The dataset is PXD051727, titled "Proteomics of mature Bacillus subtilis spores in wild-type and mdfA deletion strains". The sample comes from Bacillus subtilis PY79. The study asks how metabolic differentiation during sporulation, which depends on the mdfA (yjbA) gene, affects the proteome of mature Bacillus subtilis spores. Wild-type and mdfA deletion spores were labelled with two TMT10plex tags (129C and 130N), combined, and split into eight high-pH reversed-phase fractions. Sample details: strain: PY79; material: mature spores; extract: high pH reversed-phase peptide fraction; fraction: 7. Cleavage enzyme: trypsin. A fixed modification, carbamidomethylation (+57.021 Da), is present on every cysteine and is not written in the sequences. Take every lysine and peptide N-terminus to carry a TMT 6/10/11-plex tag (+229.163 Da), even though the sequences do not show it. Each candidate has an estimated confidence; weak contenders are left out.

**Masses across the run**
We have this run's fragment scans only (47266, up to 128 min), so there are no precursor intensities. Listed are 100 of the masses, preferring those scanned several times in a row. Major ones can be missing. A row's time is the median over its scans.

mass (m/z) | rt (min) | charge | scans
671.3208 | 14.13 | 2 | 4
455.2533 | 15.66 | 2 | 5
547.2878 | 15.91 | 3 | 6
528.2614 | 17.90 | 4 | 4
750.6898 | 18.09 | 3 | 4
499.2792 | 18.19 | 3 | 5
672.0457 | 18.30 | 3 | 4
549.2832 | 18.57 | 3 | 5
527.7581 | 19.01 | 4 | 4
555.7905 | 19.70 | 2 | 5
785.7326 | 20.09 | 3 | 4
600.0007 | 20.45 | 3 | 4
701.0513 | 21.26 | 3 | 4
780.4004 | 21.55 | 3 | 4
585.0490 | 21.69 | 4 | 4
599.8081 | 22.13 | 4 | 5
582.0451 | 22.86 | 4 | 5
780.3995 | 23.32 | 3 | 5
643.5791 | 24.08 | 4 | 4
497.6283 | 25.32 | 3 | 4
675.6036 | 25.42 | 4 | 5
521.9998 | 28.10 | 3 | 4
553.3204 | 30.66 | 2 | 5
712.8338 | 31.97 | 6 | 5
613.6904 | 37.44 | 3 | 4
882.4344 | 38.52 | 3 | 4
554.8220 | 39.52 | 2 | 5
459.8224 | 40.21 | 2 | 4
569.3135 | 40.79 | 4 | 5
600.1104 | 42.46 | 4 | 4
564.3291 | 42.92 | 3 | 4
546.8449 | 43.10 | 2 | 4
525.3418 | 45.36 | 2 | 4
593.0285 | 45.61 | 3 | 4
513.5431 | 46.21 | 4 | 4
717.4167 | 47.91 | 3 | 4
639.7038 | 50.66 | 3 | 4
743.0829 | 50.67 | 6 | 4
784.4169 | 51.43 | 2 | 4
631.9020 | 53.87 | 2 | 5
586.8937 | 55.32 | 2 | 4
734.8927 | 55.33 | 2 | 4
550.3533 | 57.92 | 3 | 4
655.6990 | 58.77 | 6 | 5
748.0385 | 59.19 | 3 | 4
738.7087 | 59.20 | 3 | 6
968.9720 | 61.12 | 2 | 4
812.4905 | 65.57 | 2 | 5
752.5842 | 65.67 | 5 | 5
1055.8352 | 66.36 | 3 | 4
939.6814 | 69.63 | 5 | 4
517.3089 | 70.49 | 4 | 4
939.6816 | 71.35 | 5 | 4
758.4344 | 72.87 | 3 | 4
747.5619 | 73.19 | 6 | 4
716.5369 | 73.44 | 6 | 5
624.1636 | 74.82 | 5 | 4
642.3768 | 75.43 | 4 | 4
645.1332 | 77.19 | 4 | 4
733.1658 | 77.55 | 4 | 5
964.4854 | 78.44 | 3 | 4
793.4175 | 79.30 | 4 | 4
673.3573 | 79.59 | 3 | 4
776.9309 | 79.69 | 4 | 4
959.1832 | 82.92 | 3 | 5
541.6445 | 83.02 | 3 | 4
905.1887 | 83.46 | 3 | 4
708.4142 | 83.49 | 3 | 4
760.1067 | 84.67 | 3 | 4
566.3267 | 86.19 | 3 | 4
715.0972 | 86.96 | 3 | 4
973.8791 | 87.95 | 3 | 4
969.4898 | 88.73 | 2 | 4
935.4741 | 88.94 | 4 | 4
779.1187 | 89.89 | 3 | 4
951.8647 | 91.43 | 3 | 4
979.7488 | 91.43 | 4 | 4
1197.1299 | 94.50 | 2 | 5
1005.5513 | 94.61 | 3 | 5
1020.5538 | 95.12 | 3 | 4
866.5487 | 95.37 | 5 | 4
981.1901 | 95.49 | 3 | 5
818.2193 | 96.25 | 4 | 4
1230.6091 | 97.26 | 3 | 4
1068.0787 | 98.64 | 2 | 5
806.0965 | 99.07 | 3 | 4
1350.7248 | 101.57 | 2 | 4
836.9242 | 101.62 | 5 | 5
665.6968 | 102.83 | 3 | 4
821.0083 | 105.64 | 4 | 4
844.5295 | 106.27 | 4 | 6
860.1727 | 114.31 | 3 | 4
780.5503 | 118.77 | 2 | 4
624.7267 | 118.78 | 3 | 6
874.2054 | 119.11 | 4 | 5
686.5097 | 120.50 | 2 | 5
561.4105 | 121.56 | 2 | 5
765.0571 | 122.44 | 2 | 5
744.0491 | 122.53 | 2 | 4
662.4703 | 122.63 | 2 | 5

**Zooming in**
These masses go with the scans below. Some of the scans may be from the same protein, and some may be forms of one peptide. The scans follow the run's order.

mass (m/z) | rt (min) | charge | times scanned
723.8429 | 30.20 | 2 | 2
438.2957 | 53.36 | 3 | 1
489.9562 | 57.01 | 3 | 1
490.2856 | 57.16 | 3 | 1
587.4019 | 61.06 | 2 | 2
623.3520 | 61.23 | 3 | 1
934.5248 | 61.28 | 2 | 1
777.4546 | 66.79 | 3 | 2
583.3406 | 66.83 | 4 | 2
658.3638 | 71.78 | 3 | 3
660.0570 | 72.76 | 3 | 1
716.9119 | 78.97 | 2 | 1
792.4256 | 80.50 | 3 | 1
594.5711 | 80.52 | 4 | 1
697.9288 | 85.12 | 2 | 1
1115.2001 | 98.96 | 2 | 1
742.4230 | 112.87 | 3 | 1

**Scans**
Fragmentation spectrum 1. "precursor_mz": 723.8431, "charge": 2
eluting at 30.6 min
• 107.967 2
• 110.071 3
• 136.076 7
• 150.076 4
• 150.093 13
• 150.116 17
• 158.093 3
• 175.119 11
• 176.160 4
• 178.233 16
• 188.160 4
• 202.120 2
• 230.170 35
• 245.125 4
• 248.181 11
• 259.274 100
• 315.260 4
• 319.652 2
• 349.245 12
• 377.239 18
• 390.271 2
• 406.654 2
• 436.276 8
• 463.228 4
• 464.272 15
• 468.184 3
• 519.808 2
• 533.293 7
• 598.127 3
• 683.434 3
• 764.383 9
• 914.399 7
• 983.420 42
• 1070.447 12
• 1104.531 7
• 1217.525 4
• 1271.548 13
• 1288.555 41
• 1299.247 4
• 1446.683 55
Proposed peptides:
1) FSS(-h2o)SSGYGGGSSR | highly likely, 85%
Fragment assignments: 175.119 -> y1, 463.228 -> y5, 914.399 -> y10, 983.420 -> y11, 1070.447 -> y12, 377.239 -> b1, 464.272 -> b2, 533.293 -> b3, 764.383 -> b6, 158.093 -> y1-NH3, 245.125 -> y2-NH3, 349.245 -> a1, 436.276 -> a2, 1446.683 -> precursor, 136.076 -> imm(Y), 230.170 -> tag ion

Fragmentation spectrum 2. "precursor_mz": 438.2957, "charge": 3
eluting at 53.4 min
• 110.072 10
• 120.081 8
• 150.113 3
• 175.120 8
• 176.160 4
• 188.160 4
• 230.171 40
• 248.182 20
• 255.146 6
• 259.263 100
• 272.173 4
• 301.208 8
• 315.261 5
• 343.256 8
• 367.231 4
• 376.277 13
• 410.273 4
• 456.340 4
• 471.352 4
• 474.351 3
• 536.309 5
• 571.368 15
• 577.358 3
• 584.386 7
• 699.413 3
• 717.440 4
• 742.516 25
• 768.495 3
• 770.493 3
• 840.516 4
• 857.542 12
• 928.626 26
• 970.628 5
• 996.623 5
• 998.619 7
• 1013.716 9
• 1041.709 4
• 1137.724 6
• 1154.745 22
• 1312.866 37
Proposed peptides:
1) LLN(deam)KIPR | almost certain, 99%
Fragment assignments: 175.120 -> y1, 272.173 -> y2, 742.516 -> y4, 857.542 -> y5, 970.628 -> y6, 343.256 -> b1, 456.340 -> b2, 571.368 -> b3, 928.626 -> b4, 1041.709 -> b5, 255.146 -> y2-NH3, 840.516 -> y5-NH3, 315.261 -> a1, 1013.716 -> a5, 230.171 -> tag ion

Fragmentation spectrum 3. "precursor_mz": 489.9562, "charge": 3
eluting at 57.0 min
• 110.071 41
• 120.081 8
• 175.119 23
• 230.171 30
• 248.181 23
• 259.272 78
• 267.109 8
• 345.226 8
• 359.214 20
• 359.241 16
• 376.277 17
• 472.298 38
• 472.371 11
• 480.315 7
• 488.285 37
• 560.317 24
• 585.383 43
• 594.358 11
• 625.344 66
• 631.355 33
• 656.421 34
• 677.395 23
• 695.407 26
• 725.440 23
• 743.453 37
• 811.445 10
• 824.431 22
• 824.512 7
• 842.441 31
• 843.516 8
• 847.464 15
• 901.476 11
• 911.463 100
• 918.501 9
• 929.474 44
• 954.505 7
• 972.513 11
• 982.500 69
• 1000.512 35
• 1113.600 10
Proposed peptides:
1) ELLASVHEIAR with an M+1 precursor | almost certain, 99%
Fragment assignments: 175.119 -> y1, 359.241 -> y3, 488.285 -> y4, 625.344 -> y5, 811.445 -> y7, 359.214 -> b1, 472.298 -> b2, 585.383 -> b3, 656.421 -> b4, 743.453 -> b5, 725.440 -> b5-H2O, 824.512 -> b6-H2O, 110.071 -> imm(H), 230.171 -> tag ion

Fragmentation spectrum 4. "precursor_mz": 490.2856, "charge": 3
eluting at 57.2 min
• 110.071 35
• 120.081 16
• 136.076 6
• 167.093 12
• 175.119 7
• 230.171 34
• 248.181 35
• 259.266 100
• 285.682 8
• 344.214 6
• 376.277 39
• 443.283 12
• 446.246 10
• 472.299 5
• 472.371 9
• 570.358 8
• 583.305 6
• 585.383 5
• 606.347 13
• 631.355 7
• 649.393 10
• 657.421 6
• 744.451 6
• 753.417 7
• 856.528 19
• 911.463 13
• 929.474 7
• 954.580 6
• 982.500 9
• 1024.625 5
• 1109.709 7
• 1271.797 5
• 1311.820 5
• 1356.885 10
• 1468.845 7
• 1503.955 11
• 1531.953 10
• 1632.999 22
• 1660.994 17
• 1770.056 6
Proposed peptides: unknown

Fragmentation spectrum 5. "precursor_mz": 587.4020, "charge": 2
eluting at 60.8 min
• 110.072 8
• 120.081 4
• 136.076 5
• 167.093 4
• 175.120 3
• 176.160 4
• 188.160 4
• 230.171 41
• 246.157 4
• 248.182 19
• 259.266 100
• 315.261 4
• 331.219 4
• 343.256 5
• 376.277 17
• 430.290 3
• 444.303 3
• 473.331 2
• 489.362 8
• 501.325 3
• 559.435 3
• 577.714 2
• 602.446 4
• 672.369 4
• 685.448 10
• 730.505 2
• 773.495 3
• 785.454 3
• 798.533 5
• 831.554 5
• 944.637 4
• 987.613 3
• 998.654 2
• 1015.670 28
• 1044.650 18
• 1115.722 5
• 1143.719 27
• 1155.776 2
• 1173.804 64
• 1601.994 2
Proposed peptides:
1) LSAAIIK | highly likely, 85%
Fragment assignments: 376.277 -> y1, 489.362 -> y2, 602.446 -> y3, 831.554 -> y6, 343.256 -> b1, 430.290 -> b2, 501.325 -> b3, 685.448 -> b5, 798.533 -> b6, 315.261 -> a1, 473.331 -> a3, 1173.804 -> precursor, 230.171 -> tag ion

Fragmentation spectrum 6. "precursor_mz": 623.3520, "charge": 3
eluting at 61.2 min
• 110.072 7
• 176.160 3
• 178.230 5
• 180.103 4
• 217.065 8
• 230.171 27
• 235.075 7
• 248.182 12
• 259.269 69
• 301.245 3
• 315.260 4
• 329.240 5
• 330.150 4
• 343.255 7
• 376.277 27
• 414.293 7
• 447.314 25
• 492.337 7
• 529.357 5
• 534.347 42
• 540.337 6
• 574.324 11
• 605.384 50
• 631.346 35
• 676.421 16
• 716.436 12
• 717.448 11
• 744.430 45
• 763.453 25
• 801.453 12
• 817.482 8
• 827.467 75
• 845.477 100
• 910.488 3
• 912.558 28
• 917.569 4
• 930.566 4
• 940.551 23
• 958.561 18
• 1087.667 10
Proposed peptides:
1) IACGLTIM(ox)SAASAK | almost certain, 99%
Fragment assignments: 376.277 -> y1, 447.314 -> y2, 534.347 -> y3, 605.384 -> y4, 676.421 -> y5, 763.453 -> y6, 910.488 -> y7, 343.255 -> b1, 414.293 -> b2, 574.324 -> b3, 631.346 -> b4, 744.430 -> b5, 845.477 -> b6, 958.561 -> b7, 827.467 -> b6-H2O, 940.551 -> b7-H2O, 315.260 -> a1, 716.436 -> a5, 817.482 -> a6, 930.566 -> a7, 217.065 -> M(ox)S-H2O internal, 235.075 -> M(ox)S internal, 230.171 -> tag ion

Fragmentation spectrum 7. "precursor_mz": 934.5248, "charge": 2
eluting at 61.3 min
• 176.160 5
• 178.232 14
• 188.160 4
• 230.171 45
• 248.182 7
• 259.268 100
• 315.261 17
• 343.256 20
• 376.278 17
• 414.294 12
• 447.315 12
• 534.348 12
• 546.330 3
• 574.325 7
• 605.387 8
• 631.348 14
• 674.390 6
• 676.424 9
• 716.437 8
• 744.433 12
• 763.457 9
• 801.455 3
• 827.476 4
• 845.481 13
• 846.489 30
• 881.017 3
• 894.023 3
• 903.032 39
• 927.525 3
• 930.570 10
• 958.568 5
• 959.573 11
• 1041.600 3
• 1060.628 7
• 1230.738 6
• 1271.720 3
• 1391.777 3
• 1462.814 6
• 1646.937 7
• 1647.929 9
Same neutral mass as scan 6, in a different charge state and at about the same time. The peaks in common include that scan's b6, b7, y1, y2, y3, y4, y5 and y6.
Proposed peptides:
1) IACGLTIM(ox)SAASAK | almost certain, 99%
Fragment assignments: 376.278 -> y1, 447.315 -> y2, 534.348 -> y3, 605.387 -> y4, 676.424 -> y5, 763.457 -> y6, 343.256 -> b1, 414.294 -> b2, 574.325 -> b3, 631.348 -> b4, 744.433 -> b5, 845.481 -> b6, 958.568 -> b7, 846.489 -> y7-CH4SO, 959.573 -> y8-CH4SO, 1060.628 -> y9-CH4SO, 1230.738 -> y11-CH4SO, 827.476 -> b6-H2O, 1041.600 -> b8-CH4SO, 315.261 -> a1, 546.330 -> a3, 716.437 -> a5, 930.570 -> a7, 230.171 -> tag ion

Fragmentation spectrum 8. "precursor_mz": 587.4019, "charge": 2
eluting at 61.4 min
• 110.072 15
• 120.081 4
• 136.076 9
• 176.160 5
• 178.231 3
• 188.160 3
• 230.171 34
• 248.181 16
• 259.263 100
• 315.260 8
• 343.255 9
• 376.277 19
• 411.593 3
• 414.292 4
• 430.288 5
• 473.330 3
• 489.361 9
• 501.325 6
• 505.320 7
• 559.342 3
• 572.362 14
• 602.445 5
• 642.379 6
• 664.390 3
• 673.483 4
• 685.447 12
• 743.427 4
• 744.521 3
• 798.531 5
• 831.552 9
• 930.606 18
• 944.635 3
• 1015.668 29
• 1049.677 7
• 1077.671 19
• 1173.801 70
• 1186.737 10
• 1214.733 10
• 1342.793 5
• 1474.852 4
The same precursor as scan 5. Shared peaks include that scan's b2, b3, b5, b6, y1, y2, y3 and y6.
Proposed peptides:
1) LSAAIIK | highly likely, 95%
Fragment assignments: 376.277 -> y1, 489.361 -> y2, 602.445 -> y3, 673.483 -> y4, 744.521 -> y5, 831.552 -> y6, 343.255 -> b1, 430.288 -> b2, 501.325 -> b3, 572.362 -> b4, 685.447 -> b5, 798.531 -> b6, 315.260 -> a1, 473.330 -> a3, 1173.801 -> precursor, 230.171 -> tag ion

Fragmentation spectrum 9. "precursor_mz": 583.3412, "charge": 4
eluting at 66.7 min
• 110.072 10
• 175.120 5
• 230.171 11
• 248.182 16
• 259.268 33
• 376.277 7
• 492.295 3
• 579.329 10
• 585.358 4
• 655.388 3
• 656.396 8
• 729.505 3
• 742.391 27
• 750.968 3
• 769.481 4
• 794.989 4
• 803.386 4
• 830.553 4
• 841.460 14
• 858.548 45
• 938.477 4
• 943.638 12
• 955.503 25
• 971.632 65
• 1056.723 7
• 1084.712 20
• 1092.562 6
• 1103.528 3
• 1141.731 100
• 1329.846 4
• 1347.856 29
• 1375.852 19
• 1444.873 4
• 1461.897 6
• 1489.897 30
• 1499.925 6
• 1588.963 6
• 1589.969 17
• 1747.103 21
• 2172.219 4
Proposed peptides:
1) KAAELIGPHNVYSFGIR | almost certain, 99%
Fragment assignments: 175.120 -> y1, 492.295 -> y4, 579.329 -> y5, 742.391 -> y6, 841.460 -> y7, 955.503 -> y8, 1092.562 -> y9, 729.505 -> b3, 858.548 -> b4, 971.632 -> b5, 1084.712 -> b6, 1141.731 -> b7, 1375.852 -> b9, 1489.897 -> b10, 1588.963 -> b11, 794.989 -> b11 2+, 938.477 -> y8-NH3, 830.553 -> a4, 943.638 -> a5, 1056.723 -> a6, 1347.856 -> a9, 1461.897 -> a10, 110.072 -> imm(H), 230.171 -> tag ion

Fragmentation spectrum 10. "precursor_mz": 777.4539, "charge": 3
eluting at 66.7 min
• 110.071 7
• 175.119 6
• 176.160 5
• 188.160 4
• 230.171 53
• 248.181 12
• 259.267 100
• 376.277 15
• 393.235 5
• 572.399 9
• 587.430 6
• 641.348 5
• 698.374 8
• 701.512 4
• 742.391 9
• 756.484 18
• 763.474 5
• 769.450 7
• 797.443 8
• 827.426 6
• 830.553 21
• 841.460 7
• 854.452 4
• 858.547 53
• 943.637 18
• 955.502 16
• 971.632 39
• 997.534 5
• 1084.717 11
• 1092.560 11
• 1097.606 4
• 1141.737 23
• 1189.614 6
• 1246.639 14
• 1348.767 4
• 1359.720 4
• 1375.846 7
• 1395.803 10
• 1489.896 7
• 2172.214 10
Same neutral mass as scan 9, at another charge and at about the same time. Shared peaks include scan 9's b7, b9, b10, y1, y6, y7, y8 and y9.
Proposed peptides:
1) KAAELIGPHNVYSFGIR | almost certain, 99%
Fragment assignments: 175.119 -> y1, 742.391 -> y6, 841.460 -> y7, 955.502 -> y8, 1092.560 -> y9, 1189.614 -> y10, 1246.639 -> y11, 1359.720 -> y12, 587.430 -> b1, 858.547 -> b4, 971.632 -> b5, 1084.717 -> b6, 1141.737 -> b7, 1375.846 -> b9, 1489.896 -> b10, 701.512 -> a3, 830.553 -> a4, 943.637 -> a5, 110.071 -> imm(H), 230.171 -> tag ion
Likely interfering peptide: YFTGVPSPVK (2+, m/z 776.96): 376.277 -> y1, 572.399 -> y3, 641.348 -> b3, 698.374 -> b4, 756.484 -> y5, 797.443 -> b5

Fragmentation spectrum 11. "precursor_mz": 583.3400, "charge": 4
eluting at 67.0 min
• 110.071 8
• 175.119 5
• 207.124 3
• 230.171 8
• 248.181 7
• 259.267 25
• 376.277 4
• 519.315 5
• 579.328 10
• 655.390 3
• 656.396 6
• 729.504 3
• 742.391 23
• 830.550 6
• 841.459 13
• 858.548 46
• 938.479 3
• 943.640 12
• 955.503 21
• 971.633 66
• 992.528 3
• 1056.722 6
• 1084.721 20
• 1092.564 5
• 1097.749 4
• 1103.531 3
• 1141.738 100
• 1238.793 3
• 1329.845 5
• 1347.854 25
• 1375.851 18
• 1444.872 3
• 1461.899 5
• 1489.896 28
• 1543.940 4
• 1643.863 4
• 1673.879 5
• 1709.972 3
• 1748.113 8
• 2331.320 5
The same precursor as scan 9 and at about the same time. Shared peaks include that scan's b9, b10, y1, y5, y6, y7, y8 and y9.
Proposed peptides:
1) KAAELIGPHNVYSFGIR | almost certain, 99%
Fragment assignments: 175.119 -> y1, 579.328 -> y5, 742.391 -> y6, 841.459 -> y7, 955.503 -> y8, 1092.564 -> y9, 729.504 -> b3, 858.548 -> b4, 971.633 -> b5, 1084.721 -> b6, 1141.738 -> b7, 1238.793 -> b8, 1375.851 -> b9, 1489.896 -> b10, 938.479 -> y8-NH3, 830.550 -> a4, 943.640 -> a5, 1056.722 -> a6, 1347.854 -> a9, 1461.899 -> a10, 110.071 -> imm(H), 230.171 -> tag ion

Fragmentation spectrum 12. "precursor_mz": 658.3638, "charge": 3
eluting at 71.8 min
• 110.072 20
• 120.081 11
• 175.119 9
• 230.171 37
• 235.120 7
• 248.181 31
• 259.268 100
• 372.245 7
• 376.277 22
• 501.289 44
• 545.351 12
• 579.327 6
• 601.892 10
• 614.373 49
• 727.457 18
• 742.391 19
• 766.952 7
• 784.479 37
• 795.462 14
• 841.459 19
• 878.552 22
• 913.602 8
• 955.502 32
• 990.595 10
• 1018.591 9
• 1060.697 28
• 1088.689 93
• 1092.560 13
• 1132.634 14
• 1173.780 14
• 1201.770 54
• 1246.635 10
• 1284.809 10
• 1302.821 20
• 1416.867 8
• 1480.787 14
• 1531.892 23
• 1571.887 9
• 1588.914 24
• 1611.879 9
Compared with scan 11, this peptide measures about 357.26 Da lighter. Shared peaks include scan 11's y1, y5, y6, y7, y8 and y9. Shifted by that mass: scan 11's b3 to 372.245 (b2 here), b4 to 501.289 (b3 here), b5 to 614.373 (b4 here), b6 to 727.457 (b5 here), b7 to 784.479 (b6 here).
Proposed peptides:
1) AAELIGPHNVYSFGIR | almost certain, 99%
Fragment assignments: 175.119 -> y1, 579.327 -> y5, 742.391 -> y6, 841.459 -> y7, 955.502 -> y8, 1092.560 -> y9, 1246.635 -> y11, 372.245 -> b2, 501.289 -> b3, 614.373 -> b4, 727.457 -> b5, 784.479 -> b6, 1018.591 -> b8, 1132.634 -> b9, 990.595 -> a8, 110.072 -> imm(H), 120.081 -> imm(F), 230.171 -> tag ion

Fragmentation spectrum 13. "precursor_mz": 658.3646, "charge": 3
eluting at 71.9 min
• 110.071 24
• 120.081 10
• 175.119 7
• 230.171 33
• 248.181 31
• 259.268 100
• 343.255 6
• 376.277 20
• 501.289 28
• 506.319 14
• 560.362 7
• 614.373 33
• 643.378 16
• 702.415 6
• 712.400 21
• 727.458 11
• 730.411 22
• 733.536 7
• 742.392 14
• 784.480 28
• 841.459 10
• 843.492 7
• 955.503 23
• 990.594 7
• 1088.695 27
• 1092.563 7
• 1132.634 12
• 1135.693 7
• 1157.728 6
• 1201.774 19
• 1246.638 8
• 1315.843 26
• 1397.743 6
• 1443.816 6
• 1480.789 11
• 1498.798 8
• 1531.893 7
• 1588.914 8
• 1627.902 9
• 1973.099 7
Same precursor as scan 12 and at about the same time. Shared peaks include that scan's b6, b9, y1, y6, y7, y8, y9 and y11.
Proposed peptides:
1) AAELIGPHNVYSFGIR | almost certain, 99%
Fragment assignments: 175.119 -> y1, 742.392 -> y6, 841.459 -> y7, 955.503 -> y8, 1092.563 -> y9, 1246.638 -> y11, 501.289 -> b3, 614.373 -> b4, 727.458 -> b5, 784.480 -> b6, 1132.634 -> b9, 1973.099 -> precursor, 110.071 -> imm(H), 120.081 -> imm(F), 230.171 -> tag ion
Likely interfering peptide: IYHSLIQSGADAITM(ox)GNHTWDKK (5+, m/z 658.76): 376.277 -> y1, 506.319 -> b2, 643.378 -> b3, 730.411 -> b4, 733.536 -> y2, 843.492 -> b5, 1135.693 -> y5, 1443.816 -> y8

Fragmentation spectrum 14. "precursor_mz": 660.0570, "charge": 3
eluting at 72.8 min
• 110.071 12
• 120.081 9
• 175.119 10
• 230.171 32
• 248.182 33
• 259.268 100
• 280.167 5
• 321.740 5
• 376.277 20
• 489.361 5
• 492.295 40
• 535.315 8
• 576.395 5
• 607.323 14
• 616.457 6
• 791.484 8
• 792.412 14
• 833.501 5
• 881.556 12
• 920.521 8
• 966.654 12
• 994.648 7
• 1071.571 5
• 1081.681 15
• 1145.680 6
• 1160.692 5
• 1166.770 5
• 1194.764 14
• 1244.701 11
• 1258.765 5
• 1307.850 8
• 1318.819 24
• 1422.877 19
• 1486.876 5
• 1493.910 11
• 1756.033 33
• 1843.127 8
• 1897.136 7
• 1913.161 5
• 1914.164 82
Proposed peptides:
1) M(ox)KPNISLIN(deam)AVFR | almost certain, 99%
Fragment assignments: 175.119 -> y1, 492.295 -> y4, 607.323 -> y5, 920.521 -> y8, 1244.701 -> y11, 1145.680 -> b6, 1258.765 -> b7, 1486.876 -> b9, 994.648 -> b5-CH4SO, 1081.681 -> b6-CH4SO, 1194.764 -> b7-CH4SO, 1307.850 -> b8-CH4SO, 1422.877 -> b9-CH4SO, 1493.910 -> b10-CH4SO, 120.081 -> imm(F), 230.171 -> tag ion

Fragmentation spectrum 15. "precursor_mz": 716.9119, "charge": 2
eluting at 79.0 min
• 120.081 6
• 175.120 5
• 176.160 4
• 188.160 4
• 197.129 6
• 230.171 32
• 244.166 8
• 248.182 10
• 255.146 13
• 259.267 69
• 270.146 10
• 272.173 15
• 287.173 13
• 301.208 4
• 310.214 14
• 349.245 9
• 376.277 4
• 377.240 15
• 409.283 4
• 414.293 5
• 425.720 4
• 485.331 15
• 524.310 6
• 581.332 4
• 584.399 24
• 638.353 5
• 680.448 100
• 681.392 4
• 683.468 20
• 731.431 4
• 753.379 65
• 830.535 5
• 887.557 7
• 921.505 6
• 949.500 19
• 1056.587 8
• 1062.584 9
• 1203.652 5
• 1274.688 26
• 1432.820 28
Proposed peptides:
1) FFGGDPVLVPR | almost certain, 99%
Fragment assignments: 175.120 -> y1, 272.173 -> y2, 680.448 -> y6, 1056.587 -> y10, 377.240 -> b1, 524.310 -> b2, 581.332 -> b3, 638.353 -> b4, 753.379 -> b5, 949.500 -> b7, 1062.584 -> b8, 255.146 -> y2-NH3, 349.245 -> a1, 921.505 -> a7, 1432.820 -> precursor, 197.129 -> PV internal, 310.214 -> PVL internal, 409.283 -> PVLV internal, 120.081 -> imm(F), 230.171 -> tag ion

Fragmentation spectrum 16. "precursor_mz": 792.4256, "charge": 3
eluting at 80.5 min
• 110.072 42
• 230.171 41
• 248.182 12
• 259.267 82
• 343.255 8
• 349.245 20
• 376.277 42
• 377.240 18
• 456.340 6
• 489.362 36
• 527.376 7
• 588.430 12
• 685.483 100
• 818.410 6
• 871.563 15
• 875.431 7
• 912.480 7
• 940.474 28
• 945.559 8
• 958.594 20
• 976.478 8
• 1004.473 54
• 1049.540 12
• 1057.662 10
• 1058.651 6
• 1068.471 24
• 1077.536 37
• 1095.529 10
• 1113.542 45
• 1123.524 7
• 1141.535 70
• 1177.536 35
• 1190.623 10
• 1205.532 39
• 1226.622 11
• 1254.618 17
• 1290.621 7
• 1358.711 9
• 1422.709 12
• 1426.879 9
Proposed peptides:
1) FPM(ox)GM(ox)GGEHLVSWPVIK | almost certain, 99%
Fragment assignments: 376.277 -> y1, 489.362 -> y2, 588.430 -> y3, 685.483 -> y4, 871.563 -> y5, 958.594 -> y6, 1057.662 -> y7, 377.240 -> b1, 1068.471 -> b8, 1205.532 -> b9, 818.410 -> b6-CH4SO, 875.431 -> b7-CH4SO, 1004.473 -> b8-CH4SO, 1141.535 -> b9-CH4SO, 1254.618 -> b10-CH4SO, 349.245 -> a1, 1177.536 -> a9, 110.072 -> imm(H), 230.171 -> tag ion

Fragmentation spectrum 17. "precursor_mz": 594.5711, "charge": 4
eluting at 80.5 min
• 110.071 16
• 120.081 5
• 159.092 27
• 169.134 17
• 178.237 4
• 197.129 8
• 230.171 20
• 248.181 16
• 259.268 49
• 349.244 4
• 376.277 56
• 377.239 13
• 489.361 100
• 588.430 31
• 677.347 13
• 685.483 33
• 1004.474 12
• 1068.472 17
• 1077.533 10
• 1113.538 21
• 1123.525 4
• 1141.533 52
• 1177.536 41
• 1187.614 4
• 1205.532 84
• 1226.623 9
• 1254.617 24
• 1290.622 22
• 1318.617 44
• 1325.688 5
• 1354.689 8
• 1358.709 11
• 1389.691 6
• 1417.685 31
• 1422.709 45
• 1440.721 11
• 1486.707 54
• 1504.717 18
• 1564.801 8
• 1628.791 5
Same neutral mass as scan 16, at another charge and at about the same time. Recurring here: scan 16's b1, b8, b9, y1, y2, y3 and y4.
Proposed peptides:
1) FPM(ox)GM(ox)GGEHLVSWPVIK | almost certain, 99%
Fragment assignments: 376.277 -> y1, 489.361 -> y2, 588.430 -> y3, 685.483 -> y4, 377.239 -> b1, 1068.472 -> b8, 1205.532 -> b9, 1318.617 -> b10, 1417.685 -> b11, 1504.717 -> b12, 1004.474 -> b8-CH4SO, 1141.533 -> b9-CH4SO, 1254.617 -> b10-CH4SO, 1440.721 -> b12-CH4SO, 1486.707 -> b12-H2O, 349.244 -> a1, 1177.536 -> a9, 1290.622 -> a10, 1389.691 -> a11, 169.134 -> PV-CO internal, 197.129 -> PV internal, 110.071 -> imm(H), 120.081 -> imm(F), 159.092 -> imm(W), 230.171 -> tag ion

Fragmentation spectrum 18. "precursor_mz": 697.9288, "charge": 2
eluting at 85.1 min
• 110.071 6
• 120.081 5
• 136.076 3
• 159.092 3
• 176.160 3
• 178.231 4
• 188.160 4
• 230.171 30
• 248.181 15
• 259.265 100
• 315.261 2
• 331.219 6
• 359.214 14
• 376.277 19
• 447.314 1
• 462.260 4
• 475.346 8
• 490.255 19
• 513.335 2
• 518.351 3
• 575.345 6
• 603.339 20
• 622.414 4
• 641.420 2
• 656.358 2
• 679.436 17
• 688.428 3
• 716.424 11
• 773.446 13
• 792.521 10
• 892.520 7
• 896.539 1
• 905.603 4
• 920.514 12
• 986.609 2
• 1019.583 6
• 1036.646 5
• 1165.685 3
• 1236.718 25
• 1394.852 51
Proposed peptides:
1) EMLLGFVK | almost certain, 99%
Fragment assignments: 376.277 -> y1, 475.346 -> y2, 622.414 -> y3, 679.436 -> y4, 792.521 -> y5, 905.603 -> y6, 1036.646 -> y7, 359.214 -> b1, 490.255 -> b2, 603.339 -> b3, 716.424 -> b4, 773.446 -> b5, 920.514 -> b6, 1019.583 -> b7, 331.219 -> a1, 462.260 -> a2, 575.345 -> a3, 688.428 -> a4, 892.520 -> a6, 1394.852 -> precursor, 120.081 -> imm(F), 230.171 -> tag ion

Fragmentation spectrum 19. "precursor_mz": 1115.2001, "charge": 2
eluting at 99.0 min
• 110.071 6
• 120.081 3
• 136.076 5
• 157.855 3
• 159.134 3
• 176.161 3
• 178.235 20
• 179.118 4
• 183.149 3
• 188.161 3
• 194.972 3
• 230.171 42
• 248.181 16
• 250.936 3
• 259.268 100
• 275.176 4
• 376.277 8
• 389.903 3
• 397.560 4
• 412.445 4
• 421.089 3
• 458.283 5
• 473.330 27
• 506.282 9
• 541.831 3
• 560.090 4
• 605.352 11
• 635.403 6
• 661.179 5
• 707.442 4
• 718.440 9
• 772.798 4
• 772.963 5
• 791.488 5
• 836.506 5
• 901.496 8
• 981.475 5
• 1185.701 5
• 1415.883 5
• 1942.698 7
Proposed peptides:
1) FEVLEPLKEVLPK with an M+1 precursor | more likely than not, 70%
Fragment assignments: 376.277 -> y1, 473.330 -> y2, 506.282 -> b2, 605.352 -> b3, 718.440 -> b4, 120.081 -> imm(F), 230.171 -> tag ion

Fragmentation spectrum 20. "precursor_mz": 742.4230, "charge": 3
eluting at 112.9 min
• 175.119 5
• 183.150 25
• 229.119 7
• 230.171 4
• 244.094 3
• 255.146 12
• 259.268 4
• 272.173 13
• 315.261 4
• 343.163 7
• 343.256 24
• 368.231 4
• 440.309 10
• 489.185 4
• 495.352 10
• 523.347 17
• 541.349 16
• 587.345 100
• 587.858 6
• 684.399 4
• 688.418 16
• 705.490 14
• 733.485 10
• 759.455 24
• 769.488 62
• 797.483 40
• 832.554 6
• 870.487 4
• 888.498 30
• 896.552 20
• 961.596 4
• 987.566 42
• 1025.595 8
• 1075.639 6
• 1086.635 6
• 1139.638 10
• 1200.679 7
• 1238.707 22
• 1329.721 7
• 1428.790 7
Proposed peptides:
1) LPM(ox)PIVENVVEAFGVLPR | almost certain, 99%
Fragment assignments: 175.119 -> y1, 272.173 -> y2, 541.349 -> y5, 688.418 -> y6, 759.455 -> y7, 888.498 -> y8, 987.566 -> y9, 1086.635 -> y10, 1200.679 -> y11, 1329.721 -> y12, 1428.790 -> y13, 343.256 -> b1, 440.309 -> b2, 587.345 -> b3, 684.399 -> b4, 797.483 -> b5, 896.552 -> b6, 1025.595 -> b7, 1139.638 -> b8, 1238.707 -> b9, 255.146 -> y2-NH3, 368.231 -> y3-NH3, 870.487 -> y8-H2O, 523.347 -> b3-CH4SO, 733.485 -> b5-CH4SO, 832.554 -> b6-CH4SO, 961.596 -> b7-CH4SO, 1075.639 -> b8-CH4SO, 315.261 -> a1, 769.488 -> a5, 229.119 -> VE internal, 244.094 -> EN internal, 343.163 -> VEN internal, 230.171 -> tag ion

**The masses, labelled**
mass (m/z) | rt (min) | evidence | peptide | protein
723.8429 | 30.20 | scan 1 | FSS(-h2o)SSGYGGGSSR | KRT9 of Homo sapiens (or a close relative), a contaminant
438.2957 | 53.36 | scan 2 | LLN(deam)KIPR | disA
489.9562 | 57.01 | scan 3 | ELLASVHEIAR with an M+1 precursor | speB
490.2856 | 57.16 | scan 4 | unknown | -
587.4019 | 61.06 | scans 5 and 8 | LSAAIIK | gamA
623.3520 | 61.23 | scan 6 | IACGLTIM(ox)SAASAK | yezF
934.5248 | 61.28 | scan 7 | IACGLTIM(ox)SAASAK | yezF
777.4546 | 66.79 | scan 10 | KAAELIGPHNVYSFGIR | speB
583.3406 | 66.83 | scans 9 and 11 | KAAELIGPHNVYSFGIR | speB
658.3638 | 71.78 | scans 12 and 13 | AAELIGPHNVYSFGIR | speB
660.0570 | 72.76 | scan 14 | M(ox)KPNISLIN(deam)AVFR | yezF
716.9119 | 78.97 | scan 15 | FFGGDPVLVPR | gamA
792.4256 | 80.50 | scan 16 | FPM(ox)GM(ox)GGEHLVSWPVIK | speB
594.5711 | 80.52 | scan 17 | FPM(ox)GM(ox)GGEHLVSWPVIK | speB
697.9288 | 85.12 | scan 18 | EMLLGFVK | speB
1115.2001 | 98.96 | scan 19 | FEVLEPLKEVLPK with an M+1 precursor (uncertain) | speB, if the peptide is right
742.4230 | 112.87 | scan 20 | LPM(ox)PIVENVVEAFGVLPR | disA

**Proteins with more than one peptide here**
- Scans 2 and 20: 2 peptides of DNA integrity scanning protein DisA (disA, P37573). These scans cover residues 296-320 of its 360 residues.
- Scans 3, 9, 10, 11, 12, 13, 16, 17 and 18: 5 peptides of Agmatinase (speB, P70999). These scans cover residues 104-120, 157-173, 240-250 and 283-290 of its 290 residues. Scan 19 may belong here too.
- Scans 5, 8 and 15: 2 peptides of Glucosamine-6-phosphate deaminase 2 (gamA, O31458). These scans cover residues 15-21 and 168-178 of its 249 residues.
- Scans 6, 7 and 14: 2 peptides of Uncharacterized membrane protein YezF (yezF, C0H3X3). These scans cover residues 1-27 of its 75 residues.